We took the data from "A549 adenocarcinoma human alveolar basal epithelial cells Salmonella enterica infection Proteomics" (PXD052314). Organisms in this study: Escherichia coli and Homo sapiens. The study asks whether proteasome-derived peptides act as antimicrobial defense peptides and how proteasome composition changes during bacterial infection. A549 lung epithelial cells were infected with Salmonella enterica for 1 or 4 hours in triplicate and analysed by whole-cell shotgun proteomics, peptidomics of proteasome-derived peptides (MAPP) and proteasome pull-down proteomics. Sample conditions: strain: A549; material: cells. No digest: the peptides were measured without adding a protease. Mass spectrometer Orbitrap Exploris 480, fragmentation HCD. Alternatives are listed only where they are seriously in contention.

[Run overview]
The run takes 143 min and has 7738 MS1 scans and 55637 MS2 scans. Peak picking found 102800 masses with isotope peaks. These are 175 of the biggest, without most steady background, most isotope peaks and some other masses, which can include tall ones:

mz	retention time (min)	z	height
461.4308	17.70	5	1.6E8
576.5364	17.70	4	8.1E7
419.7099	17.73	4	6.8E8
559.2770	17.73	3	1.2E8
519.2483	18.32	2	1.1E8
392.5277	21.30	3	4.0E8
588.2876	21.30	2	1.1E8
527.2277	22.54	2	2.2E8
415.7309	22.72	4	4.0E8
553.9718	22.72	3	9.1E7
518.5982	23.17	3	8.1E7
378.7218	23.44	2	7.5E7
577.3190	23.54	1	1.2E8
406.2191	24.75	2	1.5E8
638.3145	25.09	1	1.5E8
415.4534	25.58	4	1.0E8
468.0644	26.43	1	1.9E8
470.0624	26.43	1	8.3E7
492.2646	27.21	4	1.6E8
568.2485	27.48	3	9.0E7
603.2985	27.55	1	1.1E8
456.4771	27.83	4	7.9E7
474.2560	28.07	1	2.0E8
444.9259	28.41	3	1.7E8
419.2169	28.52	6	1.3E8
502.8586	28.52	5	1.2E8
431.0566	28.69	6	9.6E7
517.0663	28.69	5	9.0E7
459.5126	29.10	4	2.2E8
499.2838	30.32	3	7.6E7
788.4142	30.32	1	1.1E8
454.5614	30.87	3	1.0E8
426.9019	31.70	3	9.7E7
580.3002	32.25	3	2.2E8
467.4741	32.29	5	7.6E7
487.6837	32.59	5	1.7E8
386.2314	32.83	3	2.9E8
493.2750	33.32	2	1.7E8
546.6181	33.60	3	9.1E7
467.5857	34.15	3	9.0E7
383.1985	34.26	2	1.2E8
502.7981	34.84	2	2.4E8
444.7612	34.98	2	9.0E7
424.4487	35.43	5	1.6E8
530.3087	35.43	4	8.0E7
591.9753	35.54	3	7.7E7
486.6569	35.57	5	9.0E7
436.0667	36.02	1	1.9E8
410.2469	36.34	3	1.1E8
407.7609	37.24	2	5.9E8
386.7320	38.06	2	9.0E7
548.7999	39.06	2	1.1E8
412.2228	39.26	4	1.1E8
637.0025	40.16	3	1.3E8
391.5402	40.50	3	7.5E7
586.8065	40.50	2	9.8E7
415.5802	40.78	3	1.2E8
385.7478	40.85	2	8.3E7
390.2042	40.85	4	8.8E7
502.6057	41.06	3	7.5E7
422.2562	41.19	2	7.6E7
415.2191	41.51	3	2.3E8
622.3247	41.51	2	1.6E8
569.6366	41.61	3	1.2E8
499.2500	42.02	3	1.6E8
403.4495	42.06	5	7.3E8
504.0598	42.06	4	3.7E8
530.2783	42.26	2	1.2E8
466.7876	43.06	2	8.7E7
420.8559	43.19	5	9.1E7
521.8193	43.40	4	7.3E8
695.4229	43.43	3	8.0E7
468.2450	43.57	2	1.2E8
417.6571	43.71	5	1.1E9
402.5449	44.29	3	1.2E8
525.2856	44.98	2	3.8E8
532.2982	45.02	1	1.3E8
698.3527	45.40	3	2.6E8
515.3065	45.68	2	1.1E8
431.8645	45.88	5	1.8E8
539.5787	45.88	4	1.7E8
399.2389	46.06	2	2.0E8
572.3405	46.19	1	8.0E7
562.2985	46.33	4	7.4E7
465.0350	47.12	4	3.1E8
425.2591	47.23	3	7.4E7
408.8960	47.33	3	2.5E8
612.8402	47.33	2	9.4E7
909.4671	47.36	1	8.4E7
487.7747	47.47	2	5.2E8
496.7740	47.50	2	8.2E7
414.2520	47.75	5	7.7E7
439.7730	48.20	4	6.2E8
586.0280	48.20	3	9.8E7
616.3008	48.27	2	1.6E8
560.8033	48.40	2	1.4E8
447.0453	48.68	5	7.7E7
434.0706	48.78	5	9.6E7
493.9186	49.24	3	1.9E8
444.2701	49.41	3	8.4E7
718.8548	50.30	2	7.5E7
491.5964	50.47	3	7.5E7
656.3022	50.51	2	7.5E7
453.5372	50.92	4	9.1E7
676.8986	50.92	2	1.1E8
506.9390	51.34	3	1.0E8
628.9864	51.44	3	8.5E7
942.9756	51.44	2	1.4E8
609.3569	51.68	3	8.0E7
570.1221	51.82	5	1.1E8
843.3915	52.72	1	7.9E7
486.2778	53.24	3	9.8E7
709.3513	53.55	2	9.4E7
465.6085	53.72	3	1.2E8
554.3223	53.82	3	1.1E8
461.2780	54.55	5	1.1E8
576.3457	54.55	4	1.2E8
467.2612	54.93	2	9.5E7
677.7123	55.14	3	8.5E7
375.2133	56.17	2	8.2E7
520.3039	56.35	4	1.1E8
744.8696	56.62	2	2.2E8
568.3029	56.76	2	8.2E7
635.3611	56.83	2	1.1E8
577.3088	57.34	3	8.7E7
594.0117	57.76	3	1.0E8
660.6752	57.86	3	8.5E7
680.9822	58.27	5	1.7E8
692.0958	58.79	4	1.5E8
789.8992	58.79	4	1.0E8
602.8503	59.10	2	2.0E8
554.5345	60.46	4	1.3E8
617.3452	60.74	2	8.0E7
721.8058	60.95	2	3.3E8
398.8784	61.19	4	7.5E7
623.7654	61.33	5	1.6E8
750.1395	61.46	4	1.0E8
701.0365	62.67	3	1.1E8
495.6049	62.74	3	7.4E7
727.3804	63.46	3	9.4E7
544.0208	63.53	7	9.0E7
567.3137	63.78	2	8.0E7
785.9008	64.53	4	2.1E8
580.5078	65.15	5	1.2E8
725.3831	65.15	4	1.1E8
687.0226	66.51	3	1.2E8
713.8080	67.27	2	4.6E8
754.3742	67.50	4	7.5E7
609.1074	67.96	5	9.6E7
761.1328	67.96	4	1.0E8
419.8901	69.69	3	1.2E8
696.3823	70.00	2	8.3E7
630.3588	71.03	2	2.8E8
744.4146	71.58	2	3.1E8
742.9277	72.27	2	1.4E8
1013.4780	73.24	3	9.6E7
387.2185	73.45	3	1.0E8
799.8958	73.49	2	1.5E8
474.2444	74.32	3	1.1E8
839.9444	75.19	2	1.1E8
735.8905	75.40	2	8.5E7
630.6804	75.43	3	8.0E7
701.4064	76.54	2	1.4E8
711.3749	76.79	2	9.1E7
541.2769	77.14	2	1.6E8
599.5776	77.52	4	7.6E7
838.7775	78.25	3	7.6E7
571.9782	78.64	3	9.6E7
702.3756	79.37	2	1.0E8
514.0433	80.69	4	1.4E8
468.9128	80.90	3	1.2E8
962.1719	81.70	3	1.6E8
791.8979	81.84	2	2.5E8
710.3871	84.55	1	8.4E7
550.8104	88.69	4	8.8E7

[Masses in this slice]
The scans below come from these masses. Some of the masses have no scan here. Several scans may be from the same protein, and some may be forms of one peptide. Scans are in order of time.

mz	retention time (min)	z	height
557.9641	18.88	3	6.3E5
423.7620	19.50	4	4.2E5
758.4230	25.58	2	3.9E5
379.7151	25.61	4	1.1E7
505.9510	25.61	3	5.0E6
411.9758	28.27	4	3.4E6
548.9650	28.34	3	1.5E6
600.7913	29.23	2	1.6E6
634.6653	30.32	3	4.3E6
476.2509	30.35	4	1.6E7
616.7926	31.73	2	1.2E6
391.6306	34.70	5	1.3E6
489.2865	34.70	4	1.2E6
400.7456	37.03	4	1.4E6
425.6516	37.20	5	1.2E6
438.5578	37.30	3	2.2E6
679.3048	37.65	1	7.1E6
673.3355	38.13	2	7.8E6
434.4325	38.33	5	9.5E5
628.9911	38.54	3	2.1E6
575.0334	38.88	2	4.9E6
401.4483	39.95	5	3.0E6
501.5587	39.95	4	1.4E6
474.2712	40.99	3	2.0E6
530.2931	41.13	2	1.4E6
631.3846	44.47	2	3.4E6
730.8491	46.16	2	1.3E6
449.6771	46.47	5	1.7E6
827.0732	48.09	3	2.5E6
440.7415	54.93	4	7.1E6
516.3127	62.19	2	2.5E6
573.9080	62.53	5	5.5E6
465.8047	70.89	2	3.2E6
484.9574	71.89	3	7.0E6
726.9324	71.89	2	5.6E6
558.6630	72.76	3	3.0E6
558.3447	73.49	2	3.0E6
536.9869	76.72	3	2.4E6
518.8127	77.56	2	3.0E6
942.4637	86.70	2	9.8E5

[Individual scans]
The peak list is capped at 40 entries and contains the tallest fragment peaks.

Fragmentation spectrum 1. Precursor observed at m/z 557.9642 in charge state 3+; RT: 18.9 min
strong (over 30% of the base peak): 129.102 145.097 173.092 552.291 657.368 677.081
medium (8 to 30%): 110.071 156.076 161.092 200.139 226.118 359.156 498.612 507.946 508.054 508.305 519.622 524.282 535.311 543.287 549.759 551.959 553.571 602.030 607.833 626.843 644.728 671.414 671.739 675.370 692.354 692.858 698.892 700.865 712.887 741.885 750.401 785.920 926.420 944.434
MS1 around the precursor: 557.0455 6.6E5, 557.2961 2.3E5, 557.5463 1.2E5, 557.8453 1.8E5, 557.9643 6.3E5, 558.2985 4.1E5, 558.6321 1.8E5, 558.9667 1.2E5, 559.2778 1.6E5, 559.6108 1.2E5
Peptide: TAVADTRRLNSKPQD (prob. 0.90)
Source protein: Sorting nexin-12 (SNX12, Q9UMY4)
Ion assignments: {"359.156": "y3", "607.833": "y10++", "700.865": "y12++", "750.401": "y13++", "785.920": "y14++", "524.282": "y14+++", "173.092": "b2", "657.368": "b12++", "692.354": "y12-NH3++", "741.885": "y13-NH3++", "145.097": "a2", "551.959": "p-H2O+++", "552.291": "p-NH3+++", "692.858": "y12-NH3++ isotope"}

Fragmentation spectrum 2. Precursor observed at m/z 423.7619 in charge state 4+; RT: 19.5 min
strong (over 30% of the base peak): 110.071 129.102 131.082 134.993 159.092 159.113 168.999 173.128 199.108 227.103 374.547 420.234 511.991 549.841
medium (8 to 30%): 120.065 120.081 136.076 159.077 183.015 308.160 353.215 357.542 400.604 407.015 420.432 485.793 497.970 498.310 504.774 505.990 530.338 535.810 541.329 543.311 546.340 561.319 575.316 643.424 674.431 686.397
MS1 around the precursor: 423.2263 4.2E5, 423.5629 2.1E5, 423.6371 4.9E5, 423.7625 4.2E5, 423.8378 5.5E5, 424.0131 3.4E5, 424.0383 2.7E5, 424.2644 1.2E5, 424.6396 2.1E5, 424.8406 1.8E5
Peptide: SASVKKPHTLLQRVK (prob. 0.90)
Source protein: GMP synthase [glutamine-hydrolyzing] (GMPS, P49915)
Ion assignments: {"530.338": "y4", "643.424": "y5", "546.340": "y9++", "674.431": "y11++", "511.991": "y13+++", "159.077": "b2", "129.102": "y1-H2O", "131.082": "a2", "110.071": "immonium H"}

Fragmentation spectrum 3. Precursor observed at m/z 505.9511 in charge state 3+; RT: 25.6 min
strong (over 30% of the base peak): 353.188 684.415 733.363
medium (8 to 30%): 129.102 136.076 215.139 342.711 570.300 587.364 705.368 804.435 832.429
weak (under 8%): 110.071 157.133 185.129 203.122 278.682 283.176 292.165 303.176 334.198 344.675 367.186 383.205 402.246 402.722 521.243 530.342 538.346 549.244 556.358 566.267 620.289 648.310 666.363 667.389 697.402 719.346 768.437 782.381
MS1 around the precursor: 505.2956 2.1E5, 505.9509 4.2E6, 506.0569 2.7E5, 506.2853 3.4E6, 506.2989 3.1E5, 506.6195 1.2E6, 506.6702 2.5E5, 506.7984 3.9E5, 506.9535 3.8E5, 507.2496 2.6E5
Peptide: AIDRNYVPGKVRQ (prob. 0.99)
Source protein: Sorting nexin-12 (SNX12, Q9UMY4)
Ion assignments: {"303.176": "y2", "402.246": "y3", "530.342": "y4", "587.364": "y5", "684.415": "y6", "342.711": "y6++", "666.363": "y11++", "185.129": "b2", "570.300": "b5", "733.363": "b6", "367.186": "b6++", "832.429": "b7", "667.389": "y6-NH3", "334.198": "y6-NH3++", "157.133": "a2", "705.368": "a6", "804.435": "a7", "283.176": "internal PGK", "538.346": "internal PGKVR", "549.244": "internal DRNY", "136.076": "immonium Y"}

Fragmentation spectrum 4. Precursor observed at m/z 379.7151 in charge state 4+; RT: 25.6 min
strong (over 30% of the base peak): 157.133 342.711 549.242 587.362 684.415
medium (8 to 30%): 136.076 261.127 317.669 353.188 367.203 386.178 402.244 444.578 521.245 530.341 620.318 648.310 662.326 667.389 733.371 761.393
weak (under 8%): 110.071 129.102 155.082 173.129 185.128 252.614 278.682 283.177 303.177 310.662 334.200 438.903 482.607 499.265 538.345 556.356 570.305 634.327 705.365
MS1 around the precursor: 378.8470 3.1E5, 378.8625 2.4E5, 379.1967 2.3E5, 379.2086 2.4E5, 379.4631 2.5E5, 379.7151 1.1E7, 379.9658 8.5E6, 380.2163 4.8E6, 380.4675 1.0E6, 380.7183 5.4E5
The same neutral mass as scan 3, at another charge and at about the same time. The peaks in common include that scan's b2, b5, y2, y3, y4, y5, y6 and y6++.
Peptide: AIDRNYVPGKVRQ (prob. 0.99)
Source protein: Sorting nexin-12 (SNX12, Q9UMY4)
Ion assignments: {"303.177": "y2", "402.244": "y3", "530.341": "y4", "587.362": "y5", "684.415": "y6", "342.711": "y6++", "444.578": "y11+++", "185.128": "b2", "570.305": "b5", "667.389": "y6-NH3", "334.200": "y6-NH3++", "157.133": "a2", "155.082": "internal PG", "283.177": "internal PGK", "386.178": "internal DRN", "499.265": "internal IDRN", "538.345": "internal PGKVR", "549.242": "internal DRNY", "136.076": "immonium Y"}

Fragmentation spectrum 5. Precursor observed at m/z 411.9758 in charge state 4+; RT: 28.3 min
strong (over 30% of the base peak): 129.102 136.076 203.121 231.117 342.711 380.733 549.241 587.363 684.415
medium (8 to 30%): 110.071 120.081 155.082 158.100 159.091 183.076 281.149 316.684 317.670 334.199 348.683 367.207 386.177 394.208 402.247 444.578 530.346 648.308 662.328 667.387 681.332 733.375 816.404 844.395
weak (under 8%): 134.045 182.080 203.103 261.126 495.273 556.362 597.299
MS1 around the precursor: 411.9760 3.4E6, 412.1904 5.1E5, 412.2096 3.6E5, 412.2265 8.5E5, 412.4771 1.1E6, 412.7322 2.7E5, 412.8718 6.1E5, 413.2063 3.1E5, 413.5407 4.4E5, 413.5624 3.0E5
Relative to scan 3, the neutral mass is about 129.04 Da heavier. The peaks in common include that scan's y3, y4, y5, y6 and y6++.
Peptide: EAIDRNYVPGKVRQ (prob. 0.90)
Source protein: Sorting nexin-12 (SNX12, Q9UMY4)
Ion assignments: {"402.247": "y3", "530.346": "y4", "587.363": "y5", "684.415": "y6", "342.711": "y6++", "444.578": "y11+++", "667.387": "y6-NH3", "334.199": "y6-NH3++", "183.076": "b2-H2O", "681.332": "b6-H2O", "844.395": "b7-H2O", "155.082": "internal PG", "386.177": "internal DRN", "549.241": "internal DRNY", "136.076": "immonium Y"}

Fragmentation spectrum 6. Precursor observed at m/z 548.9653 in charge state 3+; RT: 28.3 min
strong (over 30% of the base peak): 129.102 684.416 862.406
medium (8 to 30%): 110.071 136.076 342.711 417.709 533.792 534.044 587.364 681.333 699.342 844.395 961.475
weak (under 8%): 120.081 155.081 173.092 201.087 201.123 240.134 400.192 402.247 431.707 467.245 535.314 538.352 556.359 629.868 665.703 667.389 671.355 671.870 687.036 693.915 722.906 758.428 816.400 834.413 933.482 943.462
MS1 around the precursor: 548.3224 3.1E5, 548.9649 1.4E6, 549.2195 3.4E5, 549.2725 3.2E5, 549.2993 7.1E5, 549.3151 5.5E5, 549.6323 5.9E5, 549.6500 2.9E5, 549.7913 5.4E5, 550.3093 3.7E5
Same neutral mass as scan 5, in a different charge state and at about the same time. Shared peaks include that scan's y3, y5, y6 and y6++.
Peptide: EAIDRNYVPGKVRQ (prob. 0.99)
Source protein: Sorting nexin-12 (SNX12, Q9UMY4)
Ion assignments: {"402.247": "y3", "587.364": "y5", "684.416": "y6", "342.711": "y6++", "722.906": "y12++", "758.428": "y13++", "201.087": "b2", "699.342": "b6", "862.406": "b7", "431.707": "b7++", "961.475": "b8", "667.389": "y6-NH3", "681.333": "b6-H2O", "844.395": "b7-H2O", "943.462": "b8-H2O", "173.092": "a2", "834.413": "a7", "933.482": "a8", "155.081": "internal PG", "136.076": "immonium Y"}

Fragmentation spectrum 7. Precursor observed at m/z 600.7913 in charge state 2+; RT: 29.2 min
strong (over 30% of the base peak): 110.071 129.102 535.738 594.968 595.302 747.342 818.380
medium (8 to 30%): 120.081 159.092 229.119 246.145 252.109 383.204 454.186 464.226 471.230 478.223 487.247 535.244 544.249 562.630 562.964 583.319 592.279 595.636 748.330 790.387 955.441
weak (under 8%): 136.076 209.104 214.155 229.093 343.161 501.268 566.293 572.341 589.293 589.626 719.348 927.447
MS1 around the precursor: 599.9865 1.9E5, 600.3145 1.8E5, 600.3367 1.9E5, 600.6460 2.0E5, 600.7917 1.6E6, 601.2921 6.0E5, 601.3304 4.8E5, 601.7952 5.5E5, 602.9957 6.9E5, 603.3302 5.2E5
Peptide: RQADFEAHNI (prob. 0.99)
Source protein: GMP synthase [glutamine-hydrolyzing] (GMPS, P49915)
Ion assignments: {"246.145": "y2", "383.204": "y3", "471.230": "b4", "747.342": "b6", "818.380": "b7", "955.441": "b8", "478.223": "b8++", "535.244": "b9++", "229.119": "y2-NH3", "719.348": "a6", "790.387": "a7", "927.447": "a8", "592.279": "p-NH3++", "209.104": "internal AH", "252.109": "internal HN", "110.071": "immonium H", "120.081": "immonium F"}

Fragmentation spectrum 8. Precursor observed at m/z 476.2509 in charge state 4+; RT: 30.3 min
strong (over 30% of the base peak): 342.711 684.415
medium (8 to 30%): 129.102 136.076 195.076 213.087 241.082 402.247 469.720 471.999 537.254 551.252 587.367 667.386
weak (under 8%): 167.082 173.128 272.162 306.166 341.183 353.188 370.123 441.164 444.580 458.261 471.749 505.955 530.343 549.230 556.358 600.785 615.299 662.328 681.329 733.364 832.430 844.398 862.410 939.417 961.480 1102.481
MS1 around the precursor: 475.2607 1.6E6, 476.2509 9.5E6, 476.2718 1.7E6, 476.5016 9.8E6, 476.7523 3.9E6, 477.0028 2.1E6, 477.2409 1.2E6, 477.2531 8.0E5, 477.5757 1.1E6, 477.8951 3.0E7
Against scan 5, the neutral mass is about 257.10 Da heavier. The peaks in common include that scan's y3, y4, y5, y6, y6++ and y11+++.
Peptide: QEEAIDRNYVPGKVRQ (prob. 0.90)
Source protein: Sorting nexin-12 (SNX12, Q9UMY4)
Ion assignments: {"402.247": "y3", "530.343": "y4", "587.367": "y5", "684.415": "y6", "342.711": "y6++", "444.580": "y11+++", "505.955": "y13+++", "667.386": "y6-NH3", "241.082": "b2-NH3", "370.123": "b3-NH3", "441.164": "b4-NH3", "939.417": "b8-NH3", "469.720": "b8-H2O++", "1102.481": "b9-NH3", "551.252": "b9-H2O++", "600.785": "b10-H2O++", "471.749": "p-H2O++++", "471.999": "p-NH3++++", "136.076": "immonium Y"}

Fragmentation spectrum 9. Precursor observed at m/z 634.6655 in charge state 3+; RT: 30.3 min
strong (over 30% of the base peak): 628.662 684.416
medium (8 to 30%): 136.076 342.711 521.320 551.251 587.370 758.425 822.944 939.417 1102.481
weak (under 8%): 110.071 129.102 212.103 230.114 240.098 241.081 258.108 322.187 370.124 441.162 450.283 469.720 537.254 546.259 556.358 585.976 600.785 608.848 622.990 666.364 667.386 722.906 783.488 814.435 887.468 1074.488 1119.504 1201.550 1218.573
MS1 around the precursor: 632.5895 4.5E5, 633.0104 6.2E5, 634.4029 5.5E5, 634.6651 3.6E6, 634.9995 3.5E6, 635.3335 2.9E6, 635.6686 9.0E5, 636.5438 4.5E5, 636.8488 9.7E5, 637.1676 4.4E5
Compared with scan 6, this peptide measures about 257.10 Da heavier. Recurring here: that scan's y6, y6++, y12++ and y13++. Shifted by that mass: scan 6's b7 to 1119.504 (b9 here), b8 to 1218.573 (b10 here).
Peptide: QEEAIDRNYVPGKVRQ (prob. 0.99)
Source protein: Sorting nexin-12 (SNX12, Q9UMY4)
Ion assignments: {"684.416": "y6", "342.711": "y6++", "783.488": "y7", "608.848": "y10++", "666.364": "y11++", "722.906": "y12++", "758.425": "y13++", "822.944": "y14++", "887.468": "y15++", "258.108": "b2", "1119.504": "b9", "1218.573": "b10", "667.386": "y6-NH3", "814.435": "y14-NH3++", "240.098": "b2-H2O", "241.081": "b2-NH3", "370.124": "b3-NH3", "441.162": "b4-NH3", "939.417": "b8-NH3", "469.720": "b8-H2O++", "1102.481": "b9-NH3", "551.251": "b9-H2O++", "1201.550": "b10-NH3", "600.785": "b10-H2O++", "230.114": "a2", "628.662": "p-H2O+++", "136.076": "immonium Y"}

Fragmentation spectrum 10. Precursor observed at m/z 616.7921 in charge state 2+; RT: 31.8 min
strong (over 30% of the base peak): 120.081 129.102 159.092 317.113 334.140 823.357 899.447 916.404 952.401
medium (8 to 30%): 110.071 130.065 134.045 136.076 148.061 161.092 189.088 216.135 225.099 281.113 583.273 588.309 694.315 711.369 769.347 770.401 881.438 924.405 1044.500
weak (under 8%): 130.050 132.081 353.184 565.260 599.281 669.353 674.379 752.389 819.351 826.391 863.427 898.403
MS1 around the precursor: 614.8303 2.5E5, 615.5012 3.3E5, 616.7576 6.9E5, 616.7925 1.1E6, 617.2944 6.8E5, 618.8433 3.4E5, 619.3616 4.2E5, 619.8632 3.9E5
Peptide: TSKPPGTTEWE (prob. 0.99)
Source protein: GMP synthase [glutamine-hydrolyzing] (GMPS, P49915)
Ion assignments: {"148.061": "y1", "334.140": "y2", "819.351": "y7", "916.404": "y8", "1044.500": "y9", "189.088": "b2", "669.353": "b7", "770.401": "b8", "899.447": "b9", "130.050": "y1-H2O", "752.389": "b8-H2O", "881.438": "b9-H2O", "161.092": "a2", "353.184": "internal PPGT", "583.273": "internal PPGTTE", "159.092": "immonium W"}

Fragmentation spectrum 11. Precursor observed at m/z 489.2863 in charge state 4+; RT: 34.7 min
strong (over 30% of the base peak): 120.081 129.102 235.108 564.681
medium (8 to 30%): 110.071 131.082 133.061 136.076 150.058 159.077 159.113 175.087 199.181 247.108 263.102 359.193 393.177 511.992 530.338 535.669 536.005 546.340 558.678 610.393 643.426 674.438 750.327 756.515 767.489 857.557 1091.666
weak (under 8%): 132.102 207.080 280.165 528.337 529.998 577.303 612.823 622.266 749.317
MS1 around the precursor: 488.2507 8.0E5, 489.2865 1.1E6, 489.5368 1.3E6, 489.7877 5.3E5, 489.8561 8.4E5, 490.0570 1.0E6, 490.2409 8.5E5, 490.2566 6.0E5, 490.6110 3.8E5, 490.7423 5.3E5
Against scan 2, the neutral mass is about 262.10 Da heavier. The peaks in common include that scan's y4, y5, y9++, y11++ and y13+++.
Peptide: DFSASVKKPHTLLQRVK (prob. 0.99)
Source protein: GMP synthase [glutamine-hydrolyzing] (GMPS, P49915)
Ion assignments: {"530.338": "y4", "643.426": "y5", "756.515": "y6", "857.557": "y7", "1091.666": "y9", "546.340": "y9++", "610.393": "y10++", "674.438": "y11++", "767.489": "y13++", "511.992": "y13+++", "535.669": "y14+++", "564.681": "y15+++", "263.102": "b2", "129.102": "y1-H2O", "235.108": "a2", "131.082": "internal SA-CO", "159.077": "internal SA", "393.177": "internal FSAS", "110.071": "immonium H", "120.081": "immonium F", "536.005": "y14+++ isotope"}

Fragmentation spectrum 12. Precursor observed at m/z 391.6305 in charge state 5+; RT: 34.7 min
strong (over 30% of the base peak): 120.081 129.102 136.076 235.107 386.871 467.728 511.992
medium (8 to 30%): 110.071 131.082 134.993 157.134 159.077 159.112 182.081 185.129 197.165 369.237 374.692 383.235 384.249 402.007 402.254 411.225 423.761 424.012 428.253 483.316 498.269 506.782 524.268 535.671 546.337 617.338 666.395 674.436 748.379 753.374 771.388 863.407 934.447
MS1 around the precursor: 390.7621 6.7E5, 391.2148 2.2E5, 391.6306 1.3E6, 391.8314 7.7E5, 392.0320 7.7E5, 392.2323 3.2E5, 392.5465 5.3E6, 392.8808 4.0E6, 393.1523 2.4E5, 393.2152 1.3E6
The same neutral mass as scan 11, in a different charge state and at about the same time. The peaks in common include that scan's y9++, y11++, y13+++ and y14+++.
Peptide: DFSASVKKPHTLLQRVK (prob. 0.90)
Source protein: GMP synthase [glutamine-hydrolyzing] (GMPS, P49915)
Ion assignments: {"546.337": "y9++", "674.436": "y11++", "511.992": "y13+++", "535.671": "y14+++", "129.102": "y1-H2O", "235.107": "a2", "110.071": "immonium H", "120.081": "immonium F"}
Looks chimeric with: KIADMGHLKY (3+, m/z 392.55): y1 182.081, b4 428.253, y5 617.338, y6 748.379, b7 753.374, y7 863.407, y8 934.447

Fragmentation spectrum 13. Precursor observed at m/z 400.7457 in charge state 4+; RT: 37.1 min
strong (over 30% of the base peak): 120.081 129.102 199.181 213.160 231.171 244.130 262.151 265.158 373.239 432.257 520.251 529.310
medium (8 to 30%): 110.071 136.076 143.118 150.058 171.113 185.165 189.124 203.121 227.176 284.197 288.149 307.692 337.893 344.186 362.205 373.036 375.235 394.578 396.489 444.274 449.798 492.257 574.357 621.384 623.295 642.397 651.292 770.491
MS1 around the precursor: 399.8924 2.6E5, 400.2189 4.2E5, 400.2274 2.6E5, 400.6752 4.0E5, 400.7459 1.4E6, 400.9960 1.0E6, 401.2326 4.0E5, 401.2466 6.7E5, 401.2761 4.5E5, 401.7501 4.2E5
Peptide: KMVTEIKKIPGISR (prob. 0.99)
Source protein: GMP synthase [glutamine-hydrolyzing] (GMPS, P49915)
Ion assignments: {"262.151": "y2", "375.235": "y3", "432.257": "y4", "529.310": "y5", "265.158": "y5++", "642.397": "y6", "770.491": "y7", "449.798": "y8++", "337.893": "y9+++", "621.384": "y11++", "396.489": "p-NH3++++"}

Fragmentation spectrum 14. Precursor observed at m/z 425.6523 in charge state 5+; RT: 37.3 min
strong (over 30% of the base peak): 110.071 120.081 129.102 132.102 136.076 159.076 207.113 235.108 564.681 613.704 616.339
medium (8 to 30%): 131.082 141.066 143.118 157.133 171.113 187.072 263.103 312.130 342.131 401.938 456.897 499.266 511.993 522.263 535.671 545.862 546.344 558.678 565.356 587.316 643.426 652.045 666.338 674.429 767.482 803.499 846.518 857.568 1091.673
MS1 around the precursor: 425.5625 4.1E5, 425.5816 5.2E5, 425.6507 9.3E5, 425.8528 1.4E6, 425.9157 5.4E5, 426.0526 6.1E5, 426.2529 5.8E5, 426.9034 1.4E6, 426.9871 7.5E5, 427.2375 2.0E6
Compared with scan 12, this peptide measures about 170.11 Da heavier. Shared peaks include scan 12's y9++, y11++, y13+++ and y14+++.
Peptide: VADFSASVKKPHTLLQRVK (prob. 0.99)
Source protein: GMP synthase [glutamine-hydrolyzing] (GMPS, P49915)
Ion assignments: {"643.426": "y5", "1091.673": "y9", "546.344": "y9++", "674.429": "y11++", "767.482": "y13++", "511.993": "y13+++", "535.671": "y14+++", "846.518": "y15++", "564.681": "y15+++", "613.704": "y16+++", "652.045": "y17+++", "171.113": "b2", "129.102": "y1-H2O", "143.118": "a2", "110.071": "immonium H", "120.081": "immonium F"}

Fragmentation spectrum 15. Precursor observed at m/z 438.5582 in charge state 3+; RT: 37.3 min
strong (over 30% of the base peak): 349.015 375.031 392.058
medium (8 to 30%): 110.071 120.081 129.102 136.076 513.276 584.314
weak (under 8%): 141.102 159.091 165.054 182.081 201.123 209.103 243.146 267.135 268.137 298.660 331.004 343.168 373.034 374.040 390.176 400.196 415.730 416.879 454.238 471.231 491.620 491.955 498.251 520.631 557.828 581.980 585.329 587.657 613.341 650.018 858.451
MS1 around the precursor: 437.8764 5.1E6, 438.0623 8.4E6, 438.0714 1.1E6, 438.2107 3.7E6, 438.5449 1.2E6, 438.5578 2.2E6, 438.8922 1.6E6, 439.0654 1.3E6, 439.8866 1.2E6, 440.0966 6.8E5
Peptide: LRQADFEAHNI (prob. 0.60)
Source protein: GMP synthase [glutamine-hydrolyzing] (GMPS, P49915), if the peptide is right
Ion assignments: {"454.238": "y4", "584.314": "b5", "110.071": "immonium H", "120.081": "immonium F"}

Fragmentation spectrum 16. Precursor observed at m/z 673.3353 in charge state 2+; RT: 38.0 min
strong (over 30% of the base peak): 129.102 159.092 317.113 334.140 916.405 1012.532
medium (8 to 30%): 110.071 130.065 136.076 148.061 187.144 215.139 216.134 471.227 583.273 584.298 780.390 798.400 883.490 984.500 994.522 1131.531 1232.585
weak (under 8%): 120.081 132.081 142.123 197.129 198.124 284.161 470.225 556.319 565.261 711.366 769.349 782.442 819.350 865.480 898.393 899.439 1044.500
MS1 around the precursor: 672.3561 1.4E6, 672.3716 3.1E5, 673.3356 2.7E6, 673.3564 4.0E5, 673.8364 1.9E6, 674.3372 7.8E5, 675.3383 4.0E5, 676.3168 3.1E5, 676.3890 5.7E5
Compared with scan 10, this peptide measures about 113.09 Da heavier. Shared peaks include scan 10's y1, y2, y7, y8 and y9. Shifted by that mass: scan 10's b7 to 782.442 (b8 here), b8 to 883.490 (b9 here), b9 to 1012.532 (b10 here).
Peptide: LTSKPPGTTEWE (prob. 0.99)
Source protein: GMP synthase [glutamine-hydrolyzing] (GMPS, P49915)
Ion assignments: {"148.061": "y1", "334.140": "y2", "819.350": "y7", "916.405": "y8", "1044.500": "y9", "1131.531": "y10", "1232.585": "y11", "215.139": "b2", "782.442": "b8", "883.490": "b9", "1012.532": "b10", "898.393": "y8-H2O", "197.129": "b2-H2O", "284.161": "b3-H2O", "865.480": "b9-H2O", "994.522": "b10-H2O", "187.144": "a2", "198.124": "internal SK-H2O", "216.134": "internal SK", "583.273": "internal PPGTTE", "159.092": "immonium W"}

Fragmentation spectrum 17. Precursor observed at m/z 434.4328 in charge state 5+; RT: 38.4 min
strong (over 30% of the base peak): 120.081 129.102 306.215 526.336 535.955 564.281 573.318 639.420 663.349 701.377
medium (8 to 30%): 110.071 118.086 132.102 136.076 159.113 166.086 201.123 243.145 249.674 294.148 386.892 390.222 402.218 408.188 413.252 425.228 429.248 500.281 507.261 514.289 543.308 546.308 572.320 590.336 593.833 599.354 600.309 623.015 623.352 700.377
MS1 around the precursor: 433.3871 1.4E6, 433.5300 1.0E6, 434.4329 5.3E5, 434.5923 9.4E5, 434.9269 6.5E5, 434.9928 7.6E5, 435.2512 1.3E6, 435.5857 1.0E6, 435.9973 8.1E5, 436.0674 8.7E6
Peptide: REEGKVIEPLKDFHKDEV (prob. 0.60)
Source protein: GMP synthase [glutamine-hydrolyzing] (GMPS, P49915), if the peptide is right
Ion assignments: {"118.086": "y1", "600.309": "b5", "110.071": "immonium H", "120.081": "immonium F"}

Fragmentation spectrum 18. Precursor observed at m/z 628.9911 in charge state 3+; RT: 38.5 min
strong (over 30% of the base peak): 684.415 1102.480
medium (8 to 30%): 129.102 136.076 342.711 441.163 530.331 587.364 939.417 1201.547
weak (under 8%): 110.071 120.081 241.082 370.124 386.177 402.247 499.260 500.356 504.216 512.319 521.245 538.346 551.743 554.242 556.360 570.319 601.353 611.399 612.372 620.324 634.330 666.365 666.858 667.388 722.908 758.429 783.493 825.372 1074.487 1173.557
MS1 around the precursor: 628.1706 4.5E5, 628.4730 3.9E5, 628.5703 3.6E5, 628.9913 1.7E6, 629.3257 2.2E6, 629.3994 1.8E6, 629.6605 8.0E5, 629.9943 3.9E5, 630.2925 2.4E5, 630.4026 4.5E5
Compared with scan 8, this peptide measures about 17.02 Da lighter. The peaks in common include scan 8's y3, y5, y6 and y6++.
Peptide: (pyro)-QEEAIDRNYVPGKVRQ (prob. 0.99)
Source protein: Sorting nexin-12 (SNX12, Q9UMY4)
Ion assignments: {"402.247": "y3", "587.364": "y5", "684.415": "y6", "342.711": "y6++", "783.493": "y7", "666.365": "y11++", "722.908": "y12++", "758.429": "y13++", "241.082": "b2", "370.124": "b3", "441.163": "b4", "554.242": "b5", "825.372": "b7", "939.417": "b8", "1102.480": "b9", "551.743": "b9++", "1201.547": "b10", "667.388": "y6-NH3", "1074.487": "a9", "1173.557": "a10", "386.177": "internal DRN", "499.260": "internal IDRN", "538.346": "internal PGKVR", "136.076": "immonium Y"}

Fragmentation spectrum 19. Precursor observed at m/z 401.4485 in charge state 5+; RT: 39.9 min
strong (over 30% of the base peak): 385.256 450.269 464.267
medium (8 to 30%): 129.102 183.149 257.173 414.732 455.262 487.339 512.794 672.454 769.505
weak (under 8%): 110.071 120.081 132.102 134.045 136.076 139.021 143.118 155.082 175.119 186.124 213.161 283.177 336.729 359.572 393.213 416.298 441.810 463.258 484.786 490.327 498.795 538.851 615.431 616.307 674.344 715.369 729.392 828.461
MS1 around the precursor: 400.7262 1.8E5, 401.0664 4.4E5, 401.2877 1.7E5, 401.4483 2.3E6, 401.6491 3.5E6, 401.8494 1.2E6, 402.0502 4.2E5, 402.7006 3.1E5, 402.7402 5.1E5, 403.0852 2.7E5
Peptide: ERDSKIVVPPLPGKALKR (prob. 0.99)
Source protein: Sorting nexin-12 (SNX12, Q9UMY4)
Ion assignments: {"175.119": "y1", "416.298": "y3", "487.339": "y4", "615.431": "y5", "672.454": "y6", "336.729": "y6++", "769.505": "y7", "385.256": "y7++", "257.173": "y7+++", "490.327": "y9++", "538.851": "y10++", "359.572": "y10+++", "616.307": "b5", "729.392": "b6", "828.461": "b7", "414.732": "b7++", "464.267": "b8++", "512.794": "b9++", "455.262": "b8-H2O++", "155.082": "internal PG", "186.124": "internal GK", "213.161": "internal IV", "283.177": "internal PGK"}

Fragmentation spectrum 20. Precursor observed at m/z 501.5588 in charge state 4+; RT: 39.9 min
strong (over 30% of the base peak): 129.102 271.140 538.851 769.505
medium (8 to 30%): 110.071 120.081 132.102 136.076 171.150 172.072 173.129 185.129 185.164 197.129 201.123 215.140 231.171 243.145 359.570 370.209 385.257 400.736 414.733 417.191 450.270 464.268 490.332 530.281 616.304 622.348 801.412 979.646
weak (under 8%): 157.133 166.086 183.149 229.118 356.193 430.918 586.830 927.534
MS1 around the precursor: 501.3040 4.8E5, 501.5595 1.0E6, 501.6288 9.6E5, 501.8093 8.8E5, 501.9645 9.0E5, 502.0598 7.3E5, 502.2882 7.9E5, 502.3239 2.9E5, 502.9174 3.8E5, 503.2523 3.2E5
Same neutral mass as scan 19, at another charge and at about the same time. The peaks in common include scan 19's b5, b7++, b8++, y7, y7++, y10++ and y10+++.
Peptide: ERDSKIVVPPLPGKALKR (prob. 0.90)
Source protein: Sorting nexin-12 (SNX12, Q9UMY4)
Ion assignments: {"769.505": "y7", "385.257": "y7++", "979.646": "y9", "538.851": "y10++", "359.570": "y10+++", "616.304": "b5", "414.733": "b7++", "927.534": "b8", "464.268": "b8++", "356.193": "b6-H2O++"}

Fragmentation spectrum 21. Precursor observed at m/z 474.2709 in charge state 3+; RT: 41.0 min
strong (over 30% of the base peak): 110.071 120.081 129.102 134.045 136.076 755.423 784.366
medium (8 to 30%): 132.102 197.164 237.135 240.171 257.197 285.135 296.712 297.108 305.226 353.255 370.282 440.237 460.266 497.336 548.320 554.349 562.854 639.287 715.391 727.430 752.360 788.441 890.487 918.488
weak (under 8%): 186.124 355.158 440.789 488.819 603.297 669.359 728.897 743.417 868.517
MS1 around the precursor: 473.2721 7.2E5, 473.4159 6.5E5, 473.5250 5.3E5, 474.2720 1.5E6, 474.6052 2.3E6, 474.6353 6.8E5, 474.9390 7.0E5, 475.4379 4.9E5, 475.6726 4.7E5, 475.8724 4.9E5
Peptide: KKIPGISRIMYD (prob. 0.99)
Source protein: GMP synthase [glutamine-hydrolyzing] (GMPS, P49915)
Ion assignments: {"134.045": "y1", "297.108": "y2", "784.366": "y6", "257.197": "b2", "129.102": "b2++", "370.282": "b3", "440.789": "b8++", "497.336": "b9++", "562.854": "b10++", "240.171": "b2-NH3", "353.255": "b3-NH3", "488.819": "b9-NH3++", "136.076": "immonium Y"}

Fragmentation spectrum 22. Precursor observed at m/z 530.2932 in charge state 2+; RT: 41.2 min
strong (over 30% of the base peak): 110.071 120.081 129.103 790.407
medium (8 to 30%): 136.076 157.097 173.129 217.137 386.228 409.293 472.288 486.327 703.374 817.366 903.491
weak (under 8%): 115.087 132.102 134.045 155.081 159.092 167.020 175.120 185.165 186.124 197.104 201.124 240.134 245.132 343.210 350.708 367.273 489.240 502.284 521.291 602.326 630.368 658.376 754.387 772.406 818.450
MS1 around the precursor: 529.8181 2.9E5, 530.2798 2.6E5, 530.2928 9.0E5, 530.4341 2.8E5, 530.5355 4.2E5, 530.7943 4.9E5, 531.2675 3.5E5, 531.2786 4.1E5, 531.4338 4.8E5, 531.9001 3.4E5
Peptide: GVLSTLRQAD (prob. 0.99)
Source protein: GMP synthase [glutamine-hydrolyzing] (GMPS, P49915)
Ion assignments: {"134.045": "y1", "489.240": "y4", "602.326": "y5", "703.374": "y6", "790.407": "y7", "903.491": "y8", "157.097": "b2", "129.103": "a2", "521.291": "p-H2O++", "173.129": "internal LS-CO", "201.124": "internal LS"}

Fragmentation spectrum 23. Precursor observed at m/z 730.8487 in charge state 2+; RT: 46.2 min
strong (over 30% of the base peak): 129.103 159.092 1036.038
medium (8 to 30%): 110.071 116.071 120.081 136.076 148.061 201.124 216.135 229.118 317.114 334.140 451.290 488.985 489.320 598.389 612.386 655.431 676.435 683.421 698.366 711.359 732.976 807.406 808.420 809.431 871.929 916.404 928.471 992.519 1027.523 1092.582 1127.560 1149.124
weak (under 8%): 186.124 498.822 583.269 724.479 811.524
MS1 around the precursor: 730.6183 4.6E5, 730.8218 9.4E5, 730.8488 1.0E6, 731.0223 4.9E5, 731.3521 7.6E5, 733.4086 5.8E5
Against scan 16, the neutral mass is about 115.03 Da heavier. Recurring here: that scan's y1, y2 and y8. Moved by the same mass: that scan's b10 to 1127.560 (b11 here).
Peptide: DLTSKPPGTTEWE (prob. 0.90)
Source protein: GMP synthase [glutamine-hydrolyzing] (GMPS, P49915)
Ion assignments: {"148.061": "y1", "334.140": "y2", "916.404": "y8", "229.118": "b2", "1127.560": "b11", "201.124": "a2", "159.092": "immonium W"}

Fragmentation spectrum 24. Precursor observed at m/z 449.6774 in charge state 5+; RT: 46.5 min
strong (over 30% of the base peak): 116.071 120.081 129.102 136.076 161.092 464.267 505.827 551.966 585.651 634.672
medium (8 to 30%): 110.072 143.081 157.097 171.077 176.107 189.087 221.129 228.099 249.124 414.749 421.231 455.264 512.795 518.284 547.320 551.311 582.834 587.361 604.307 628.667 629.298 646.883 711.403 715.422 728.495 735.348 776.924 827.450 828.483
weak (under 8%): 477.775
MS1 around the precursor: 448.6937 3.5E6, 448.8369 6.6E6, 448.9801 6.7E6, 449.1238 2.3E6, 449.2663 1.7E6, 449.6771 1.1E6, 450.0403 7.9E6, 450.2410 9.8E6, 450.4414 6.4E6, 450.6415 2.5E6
Relative to scan 19, the neutral mass is about 241.14 Da heavier. Shared peaks include scan 19's b8++ and b9++. Shifted by that mass, divided by the ion's charge: that scan's y7++ to 505.827 (y9++ here).
Peptide: ERDSKIVVPPLPGKALKRQL (prob. 0.60)
Source protein: Sorting nexin-12 (SNX12, Q9UMY4), if the peptide is right
Ion assignments: {"505.827": "y9++", "464.267": "b8++", "512.795": "b9++", "455.264": "b8-H2O++"}

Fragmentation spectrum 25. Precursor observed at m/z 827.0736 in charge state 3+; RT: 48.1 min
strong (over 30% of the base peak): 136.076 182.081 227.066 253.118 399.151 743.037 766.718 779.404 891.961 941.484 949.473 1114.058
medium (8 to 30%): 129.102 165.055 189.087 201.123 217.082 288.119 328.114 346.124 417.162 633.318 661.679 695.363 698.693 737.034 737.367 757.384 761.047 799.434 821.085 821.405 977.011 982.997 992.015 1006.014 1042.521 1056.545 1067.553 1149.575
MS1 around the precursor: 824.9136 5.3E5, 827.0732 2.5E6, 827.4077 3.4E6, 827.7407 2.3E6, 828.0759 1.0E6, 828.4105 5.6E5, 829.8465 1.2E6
Peptide: (ac)-SDTAVADTRRLNSKPQDLTDAY (prob. 0.90)
Source protein: Sorting nexin-12 (SNX12, Q9UMY4)
Ion assignments: {"182.081": "y1", "253.118": "y2", "1067.553": "y19++", "346.124": "b3", "417.162": "b4", "779.404": "b14++", "891.961": "b16++", "949.473": "b17++", "1006.014": "b18++", "1056.545": "b19++", "1114.058": "b20++", "1149.575": "b21++", "227.066": "b2-H2O", "328.114": "b3-H2O", "399.151": "b4-H2O", "217.082": "a2", "821.405": "p-NH3+++", "288.119": "internal DTA", "136.076": "immonium Y"}

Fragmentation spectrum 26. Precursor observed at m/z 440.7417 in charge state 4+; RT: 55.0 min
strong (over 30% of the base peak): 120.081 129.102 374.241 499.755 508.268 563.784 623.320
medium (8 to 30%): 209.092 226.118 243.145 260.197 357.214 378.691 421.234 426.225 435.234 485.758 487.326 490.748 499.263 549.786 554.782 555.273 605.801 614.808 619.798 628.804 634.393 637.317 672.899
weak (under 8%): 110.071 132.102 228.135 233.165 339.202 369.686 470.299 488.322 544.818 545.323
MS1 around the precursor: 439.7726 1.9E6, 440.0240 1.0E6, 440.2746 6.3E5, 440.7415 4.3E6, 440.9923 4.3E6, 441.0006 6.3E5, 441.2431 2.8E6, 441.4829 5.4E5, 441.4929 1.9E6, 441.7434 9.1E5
Peptide: EERRQGLEQFINKI (prob. 0.99)
Source protein: Sorting nexin-12 (SNX12, Q9UMY4)
Ion assignments: {"132.102": "y1", "260.197": "y2", "374.241": "y3", "487.326": "y4", "634.393": "y5", "378.691": "b6++", "435.234": "b7++", "499.755": "b8++", "563.784": "b9++", "637.317": "b10++", "357.214": "y3-NH3", "470.299": "y4-NH3", "369.686": "b6-H2O++", "426.225": "b7-H2O++", "490.748": "b8-H2O++", "554.782": "b9-H2O++", "555.273": "b9-NH3++", "628.804": "b10-NH3++", "228.135": "internal IN", "243.145": "internal NK", "120.081": "immonium F"}

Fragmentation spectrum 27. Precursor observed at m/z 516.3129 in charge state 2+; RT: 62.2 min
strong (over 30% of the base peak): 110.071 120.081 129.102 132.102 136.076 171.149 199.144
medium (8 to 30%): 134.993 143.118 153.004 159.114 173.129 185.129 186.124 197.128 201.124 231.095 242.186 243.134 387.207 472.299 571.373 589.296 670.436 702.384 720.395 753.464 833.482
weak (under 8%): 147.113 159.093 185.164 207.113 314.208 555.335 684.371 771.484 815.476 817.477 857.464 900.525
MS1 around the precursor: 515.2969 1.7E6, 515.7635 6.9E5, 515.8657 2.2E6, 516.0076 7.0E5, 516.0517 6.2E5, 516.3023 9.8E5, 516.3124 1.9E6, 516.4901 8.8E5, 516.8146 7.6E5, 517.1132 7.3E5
Peptide: VVLKMVTEI (prob. 0.99)
Source protein: GMP synthase [glutamine-hydrolyzing] (GMPS, P49915)
Ion assignments: {"132.102": "y1", "720.395": "y6", "833.482": "y7", "199.144": "b2", "571.373": "b5", "670.436": "b6", "771.484": "b7", "900.525": "b8", "243.134": "y2-H2O", "702.384": "y6-H2O", "815.476": "y7-H2O", "753.464": "b7-H2O", "171.149": "a2", "173.129": "internal VT-CO", "201.124": "internal VT", "242.186": "internal LK", "472.299": "internal VLKM"}

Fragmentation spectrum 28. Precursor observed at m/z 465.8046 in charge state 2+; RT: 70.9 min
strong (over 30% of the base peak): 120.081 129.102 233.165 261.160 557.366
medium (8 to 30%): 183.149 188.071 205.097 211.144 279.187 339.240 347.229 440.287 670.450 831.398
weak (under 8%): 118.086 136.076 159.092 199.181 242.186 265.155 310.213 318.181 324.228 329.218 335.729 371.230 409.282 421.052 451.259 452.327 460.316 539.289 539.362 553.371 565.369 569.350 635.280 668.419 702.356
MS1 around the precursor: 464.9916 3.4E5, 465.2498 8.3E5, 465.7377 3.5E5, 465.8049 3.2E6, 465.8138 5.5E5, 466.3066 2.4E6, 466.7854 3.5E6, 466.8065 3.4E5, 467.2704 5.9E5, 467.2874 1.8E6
Peptide: FLLPIKTV (prob. 0.98)
Source protein: GMP synthase [glutamine-hydrolyzing] (GMPS, P49915)
Ion assignments: {"118.086": "y1", "347.229": "y3", "460.316": "y4", "557.366": "y5", "279.187": "y5++", "670.450": "y6", "335.729": "y6++", "261.160": "b2", "329.218": "y3-H2O", "233.165": "a2", "183.149": "internal LP-CO", "211.144": "internal LP", "242.186": "internal IK", "324.228": "internal LLP", "339.240": "internal PIK", "440.287": "internal PIKT", "452.327": "internal LPIK", "120.081": "immonium F"}

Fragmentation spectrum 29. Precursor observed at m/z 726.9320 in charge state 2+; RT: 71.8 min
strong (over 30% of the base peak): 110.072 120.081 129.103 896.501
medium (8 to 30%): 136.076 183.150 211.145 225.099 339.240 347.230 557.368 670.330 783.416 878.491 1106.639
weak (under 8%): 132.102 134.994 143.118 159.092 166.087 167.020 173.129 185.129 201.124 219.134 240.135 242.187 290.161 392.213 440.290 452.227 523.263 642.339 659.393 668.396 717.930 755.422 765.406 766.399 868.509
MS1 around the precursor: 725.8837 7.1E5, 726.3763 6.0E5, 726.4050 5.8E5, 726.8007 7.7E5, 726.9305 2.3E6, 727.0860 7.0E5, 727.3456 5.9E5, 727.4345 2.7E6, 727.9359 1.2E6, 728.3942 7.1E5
Relative to scan 28, this peptide measures about 522.25 Da heavier. Shared peaks include that scan's y3 and y5. Moved by the same mass: scan 28's b2 to 783.416 (b7 here).
Peptide: HSLNAFLLPIKTV (prob. 0.99)
Source protein: GMP synthase [glutamine-hydrolyzing] (GMPS, P49915)
Ion assignments: {"219.134": "y2", "347.230": "y3", "557.368": "y5", "225.099": "b2", "452.227": "b4", "523.263": "b5", "670.330": "b6", "783.416": "b7", "392.213": "b7++", "896.501": "b8", "1106.639": "b10", "668.396": "b12++", "201.124": "y2-H2O", "765.406": "b7-H2O", "878.491": "b8-H2O", "659.393": "b12-H2O++", "642.339": "a6", "755.422": "a7", "868.509": "a8", "717.930": "p-H2O++", "183.150": "internal LP-CO", "211.145": "internal LP", "242.187": "internal IK", "339.240": "internal PIK", "440.290": "internal PIKT", "110.072": "immonium H", "120.081": "immonium F"}

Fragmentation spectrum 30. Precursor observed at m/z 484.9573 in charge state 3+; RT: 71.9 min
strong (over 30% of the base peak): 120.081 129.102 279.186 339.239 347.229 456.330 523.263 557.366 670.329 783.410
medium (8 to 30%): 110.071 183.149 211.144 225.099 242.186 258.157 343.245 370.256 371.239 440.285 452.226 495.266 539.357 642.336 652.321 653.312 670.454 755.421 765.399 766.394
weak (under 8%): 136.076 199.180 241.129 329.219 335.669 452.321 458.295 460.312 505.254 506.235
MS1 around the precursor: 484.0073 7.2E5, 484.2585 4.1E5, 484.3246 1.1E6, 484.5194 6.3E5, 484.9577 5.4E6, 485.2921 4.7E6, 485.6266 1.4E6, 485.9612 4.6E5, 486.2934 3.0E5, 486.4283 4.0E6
The same neutral mass as scan 29, in a different charge state and at about the same time. The peaks in common include that scan's b2, b4, b5, b6, b7, y3 and y5.
Peptide: HSLNAFLLPIKTV (prob. 0.99)
Source protein: GMP synthase [glutamine-hydrolyzing] (GMPS, P49915)
Ion assignments: {"347.229": "y3", "460.312": "y4", "557.366": "y5", "279.186": "y5++", "670.454": "y6", "225.099": "b2", "452.226": "b4", "523.263": "b5", "670.329": "b6", "335.669": "b6++", "783.410": "b7", "329.219": "y3-H2O", "539.357": "y5-H2O", "505.254": "b5-H2O", "506.235": "b5-NH3", "652.321": "b6-H2O", "765.399": "b7-H2O", "766.394": "b7-NH3", "495.266": "a5", "642.336": "a6", "755.421": "a7", "183.149": "internal LP-CO", "211.144": "internal LP", "242.186": "internal IK", "339.239": "internal PIK", "440.285": "internal PIKT", "452.321": "internal LPIK", "110.071": "immonium H", "120.081": "immonium F"}

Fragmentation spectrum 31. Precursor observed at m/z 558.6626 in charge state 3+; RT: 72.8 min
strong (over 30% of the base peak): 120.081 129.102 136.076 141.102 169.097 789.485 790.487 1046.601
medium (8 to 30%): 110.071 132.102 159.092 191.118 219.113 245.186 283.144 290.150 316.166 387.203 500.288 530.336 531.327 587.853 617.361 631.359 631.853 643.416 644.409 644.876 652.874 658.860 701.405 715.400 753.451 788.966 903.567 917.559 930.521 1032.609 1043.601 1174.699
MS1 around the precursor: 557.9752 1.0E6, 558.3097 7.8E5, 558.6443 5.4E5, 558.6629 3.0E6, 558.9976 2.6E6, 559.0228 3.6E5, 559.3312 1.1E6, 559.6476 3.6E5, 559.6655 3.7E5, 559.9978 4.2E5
Peptide: PAFAIKEQGFRAIII (prob. 0.99)
Source protein: GMP synthase [glutamine-hydrolyzing] (GMPS, P49915)
Ion assignments: {"132.102": "y1", "245.186": "y2", "917.559": "y8", "1046.601": "y9", "1174.699": "y10", "587.853": "y10++", "753.451": "y13++", "788.966": "y14++", "169.097": "b2", "316.166": "b3", "387.203": "b4", "500.288": "b5", "658.860": "b12++", "715.400": "b13++", "141.102": "a2", "191.118": "internal AF-CO", "219.113": "internal AF", "290.150": "internal AFA", "120.081": "immonium F"}
Looks chimeric with: FYSNKEIFLRELI (3+, m/z 557.98): y5 643.416, y6 790.487, y7 903.567, y8 1032.609

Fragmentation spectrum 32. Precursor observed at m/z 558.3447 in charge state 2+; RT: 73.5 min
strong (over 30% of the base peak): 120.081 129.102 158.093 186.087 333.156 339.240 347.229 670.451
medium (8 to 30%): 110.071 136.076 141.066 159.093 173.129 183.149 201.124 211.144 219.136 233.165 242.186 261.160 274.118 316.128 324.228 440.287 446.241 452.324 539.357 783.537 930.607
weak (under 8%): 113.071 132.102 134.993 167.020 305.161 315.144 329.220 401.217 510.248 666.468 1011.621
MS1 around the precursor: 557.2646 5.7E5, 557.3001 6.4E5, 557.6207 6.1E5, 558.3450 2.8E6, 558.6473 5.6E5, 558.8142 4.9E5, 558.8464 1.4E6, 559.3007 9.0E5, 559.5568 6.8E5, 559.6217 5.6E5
Relative to scan 28, this peptide measures about 185.08 Da heavier. Shared peaks include scan 28's y3 and y6. Shifted by that mass: that scan's b2 to 446.241 (b4 here).
Peptide: NAFLLPIKTV (prob. 0.99)
Source protein: GMP synthase [glutamine-hydrolyzing] (GMPS, P49915)
Ion assignments: {"219.136": "y2", "347.229": "y3", "670.451": "y6", "783.537": "y7", "930.607": "y8", "186.087": "b2", "333.156": "b3", "446.241": "b4", "201.124": "y2-H2O", "329.220": "y3-H2O", "539.357": "y5-H2O", "315.144": "b3-H2O", "316.128": "b3-NH3", "158.093": "a2", "305.161": "a3", "183.149": "internal LP-CO", "211.144": "internal LP", "233.165": "internal FL-CO", "242.186": "internal IK", "261.160": "internal FL", "324.228": "internal LLP", "339.240": "internal PIK", "440.287": "internal PIKT", "452.324": "internal LPIK", "120.081": "immonium F"}

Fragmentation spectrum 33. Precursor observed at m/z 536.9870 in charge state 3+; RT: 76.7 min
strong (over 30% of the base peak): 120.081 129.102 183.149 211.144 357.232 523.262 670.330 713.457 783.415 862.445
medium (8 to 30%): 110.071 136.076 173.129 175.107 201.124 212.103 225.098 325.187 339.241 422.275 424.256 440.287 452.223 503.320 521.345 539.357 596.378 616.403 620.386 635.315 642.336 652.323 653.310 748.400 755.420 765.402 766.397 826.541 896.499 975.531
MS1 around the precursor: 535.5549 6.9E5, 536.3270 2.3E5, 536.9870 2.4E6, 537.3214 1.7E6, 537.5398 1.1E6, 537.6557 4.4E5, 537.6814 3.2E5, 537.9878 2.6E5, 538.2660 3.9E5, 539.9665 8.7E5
Compared with scan 30, the neutral mass is about 156.09 Da heavier. Recurring here: scan 30's b2, b4, b5, b6 and b7. Shifted by that mass, divided by the ion's charge: scan 30's y3 to 503.320 (y5 here), y4 to 616.403 (y6 here), y5 to 713.457 (y7 here), y5++ to 357.232 (y7++ here), y6 to 826.541 (y8 here).
Peptide: HSLNAFLLPIKTVGV (prob. 0.99)
Source protein: GMP synthase [glutamine-hydrolyzing] (GMPS, P49915)
Ion assignments: {"175.107": "y2", "503.320": "y5", "616.403": "y6", "713.457": "y7", "357.232": "y7++", "826.541": "y8", "225.098": "b2", "452.223": "b4", "523.262": "b5", "670.330": "b6", "783.415": "b7", "896.499": "b8", "652.323": "b6-H2O", "653.310": "b6-NH3", "765.402": "b7-H2O", "642.336": "a6", "755.420": "a7", "173.129": "internal SL-CO", "183.149": "internal LP-CO", "201.124": "internal SL", "211.144": "internal LP", "339.241": "internal PIK", "440.287": "internal PIKT", "539.357": "internal PIKTV", "596.378": "internal PIKTVG", "110.071": "immonium H", "120.081": "immonium F"}

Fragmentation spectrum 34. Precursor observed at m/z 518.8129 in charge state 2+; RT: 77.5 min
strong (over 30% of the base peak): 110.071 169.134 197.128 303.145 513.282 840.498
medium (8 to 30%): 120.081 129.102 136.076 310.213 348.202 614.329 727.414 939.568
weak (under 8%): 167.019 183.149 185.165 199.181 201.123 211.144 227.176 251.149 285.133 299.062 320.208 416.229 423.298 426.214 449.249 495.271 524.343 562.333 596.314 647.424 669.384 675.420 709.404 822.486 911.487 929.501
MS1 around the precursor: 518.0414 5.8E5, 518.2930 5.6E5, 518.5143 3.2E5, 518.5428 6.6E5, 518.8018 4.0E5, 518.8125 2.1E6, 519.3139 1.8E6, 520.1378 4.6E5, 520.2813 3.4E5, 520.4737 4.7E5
Peptide: PVILTPLHF (prob. 0.99)
Source protein: GMP synthase [glutamine-hydrolyzing] (GMPS, P49915)
Ion assignments: {"303.145": "y2", "416.229": "y3", "513.282": "y4", "614.329": "y5", "727.414": "y6", "840.498": "y7", "939.568": "y8", "197.128": "b2", "310.213": "b3", "423.298": "b4", "524.343": "b5", "285.133": "y2-H2O", "495.271": "y4-H2O", "596.314": "y5-H2O", "709.404": "y6-H2O", "822.486": "y7-H2O", "169.134": "a2", "183.149": "internal PL-CO", "199.181": "internal IL-CO", "211.144": "internal PL", "227.176": "internal IL", "251.149": "internal LH", "348.202": "internal PLH", "449.249": "internal TPLH", "110.071": "immonium H", "120.081": "immonium F"}

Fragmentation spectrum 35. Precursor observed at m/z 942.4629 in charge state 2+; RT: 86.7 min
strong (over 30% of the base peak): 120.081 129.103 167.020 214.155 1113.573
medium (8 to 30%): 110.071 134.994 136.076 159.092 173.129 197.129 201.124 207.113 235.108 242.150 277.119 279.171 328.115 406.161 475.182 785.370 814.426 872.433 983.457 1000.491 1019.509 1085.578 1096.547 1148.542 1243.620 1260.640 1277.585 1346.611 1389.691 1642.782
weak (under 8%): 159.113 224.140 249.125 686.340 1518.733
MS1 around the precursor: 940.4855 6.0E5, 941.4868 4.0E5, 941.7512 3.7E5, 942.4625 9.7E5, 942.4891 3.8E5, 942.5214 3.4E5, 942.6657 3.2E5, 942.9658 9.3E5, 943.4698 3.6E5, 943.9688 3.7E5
Peptide: QLPFRGDEGIFEESFI (prob. 0.99)
Source protein: Sorting nexin-12 (SNX12, Q9UMY4)
Ion assignments: {"279.171": "y2", "1642.782": "y14", "242.150": "b2", "814.426": "b7", "1000.491": "b9", "1113.573": "b10", "1260.640": "b11", "1389.691": "b12", "1518.733": "b13", "224.140": "b2-H2O", "983.457": "b9-NH3", "1096.547": "b10-NH3", "1243.620": "b11-NH3", "686.340": "b12-H2O++", "214.155": "a2", "1085.578": "a10", "207.113": "internal SF-CO", "235.108": "internal SF", "249.125": "internal FE-CO", "277.119": "internal FE", "406.161": "internal FEE", "120.081": "immonium F"}

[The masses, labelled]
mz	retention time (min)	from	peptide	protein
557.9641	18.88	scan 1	TAVADTRRLNSKPQD	SNX12
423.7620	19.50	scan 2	SASVKKPHTLLQRVK	GMPS
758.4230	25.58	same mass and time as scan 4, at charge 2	AIDRNYVPGKVRQ	SNX12
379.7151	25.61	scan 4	AIDRNYVPGKVRQ	SNX12
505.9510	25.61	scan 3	AIDRNYVPGKVRQ	SNX12
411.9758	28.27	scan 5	EAIDRNYVPGKVRQ	SNX12
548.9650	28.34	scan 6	EAIDRNYVPGKVRQ	SNX12
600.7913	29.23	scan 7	RQADFEAHNI	GMPS
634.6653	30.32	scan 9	QEEAIDRNYVPGKVRQ	SNX12
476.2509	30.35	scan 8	QEEAIDRNYVPGKVRQ	SNX12
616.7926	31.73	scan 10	TSKPPGTTEWE	GMPS
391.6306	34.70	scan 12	DFSASVKKPHTLLQRVK	GMPS
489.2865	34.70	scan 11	DFSASVKKPHTLLQRVK	GMPS
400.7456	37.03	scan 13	KMVTEIKKIPGISR	GMPS
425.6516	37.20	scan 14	VADFSASVKKPHTLLQRVK	GMPS
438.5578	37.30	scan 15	LRQADFEAHNI (uncertain)	GMPS, if the peptide is right
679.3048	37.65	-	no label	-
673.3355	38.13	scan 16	LTSKPPGTTEWE	GMPS
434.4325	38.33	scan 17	REEGKVIEPLKDFHKDEV (uncertain)	GMPS, if the peptide is right
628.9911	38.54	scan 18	(pyro)-QEEAIDRNYVPGKVRQ	SNX12
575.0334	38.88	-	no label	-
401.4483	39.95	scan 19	ERDSKIVVPPLPGKALKR	SNX12
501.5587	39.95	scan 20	ERDSKIVVPPLPGKALKR	SNX12
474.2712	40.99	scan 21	KKIPGISRIMYD	GMPS
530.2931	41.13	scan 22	GVLSTLRQAD	GMPS
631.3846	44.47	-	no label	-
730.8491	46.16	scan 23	DLTSKPPGTTEWE	GMPS
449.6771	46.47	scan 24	ERDSKIVVPPLPGKALKRQL (uncertain)	SNX12, if the peptide is right
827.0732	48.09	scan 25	(ac)-SDTAVADTRRLNSKPQDLTDAY	SNX12
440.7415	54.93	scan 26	EERRQGLEQFINKI	SNX12
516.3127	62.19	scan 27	VVLKMVTEI	GMPS
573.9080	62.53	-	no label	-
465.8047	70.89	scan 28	FLLPIKTV	GMPS
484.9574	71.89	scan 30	HSLNAFLLPIKTV	GMPS
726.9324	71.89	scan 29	HSLNAFLLPIKTV	GMPS
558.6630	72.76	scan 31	PAFAIKEQGFRAIII	GMPS
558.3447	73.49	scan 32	NAFLLPIKTV	GMPS
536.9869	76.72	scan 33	HSLNAFLLPIKTVGV	GMPS
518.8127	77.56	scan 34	PVILTPLHF	GMPS
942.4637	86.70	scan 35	QLPFRGDEGIFEESFI	SNX12

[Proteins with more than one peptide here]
- Scans 1, 3, 4, 5, 6, 8, 9, 18, 19, 20, 25, 26 and 35: 8 peptides of Sorting nexin-12 (SNX12, Q9UMY4). These scans cover residues 2-23, 83-130 and 147-162 of its 162 residues. Scan 24 may belong here too.
- Scans 2, 7, 10, 11, 12, 13, 14, 16, 21, 22, 23, 27, 28, 29, 30, 31, 32, 33 and 34: 17 peptides of GMP synthase [glutamine-hydrolyzing] (GMPS, P49915). These scans cover residues 60-74, 469-487, 505-519, 583-598, 612-620 and 661-693 of its 693 residues. Scans 15 and 17 may belong here too.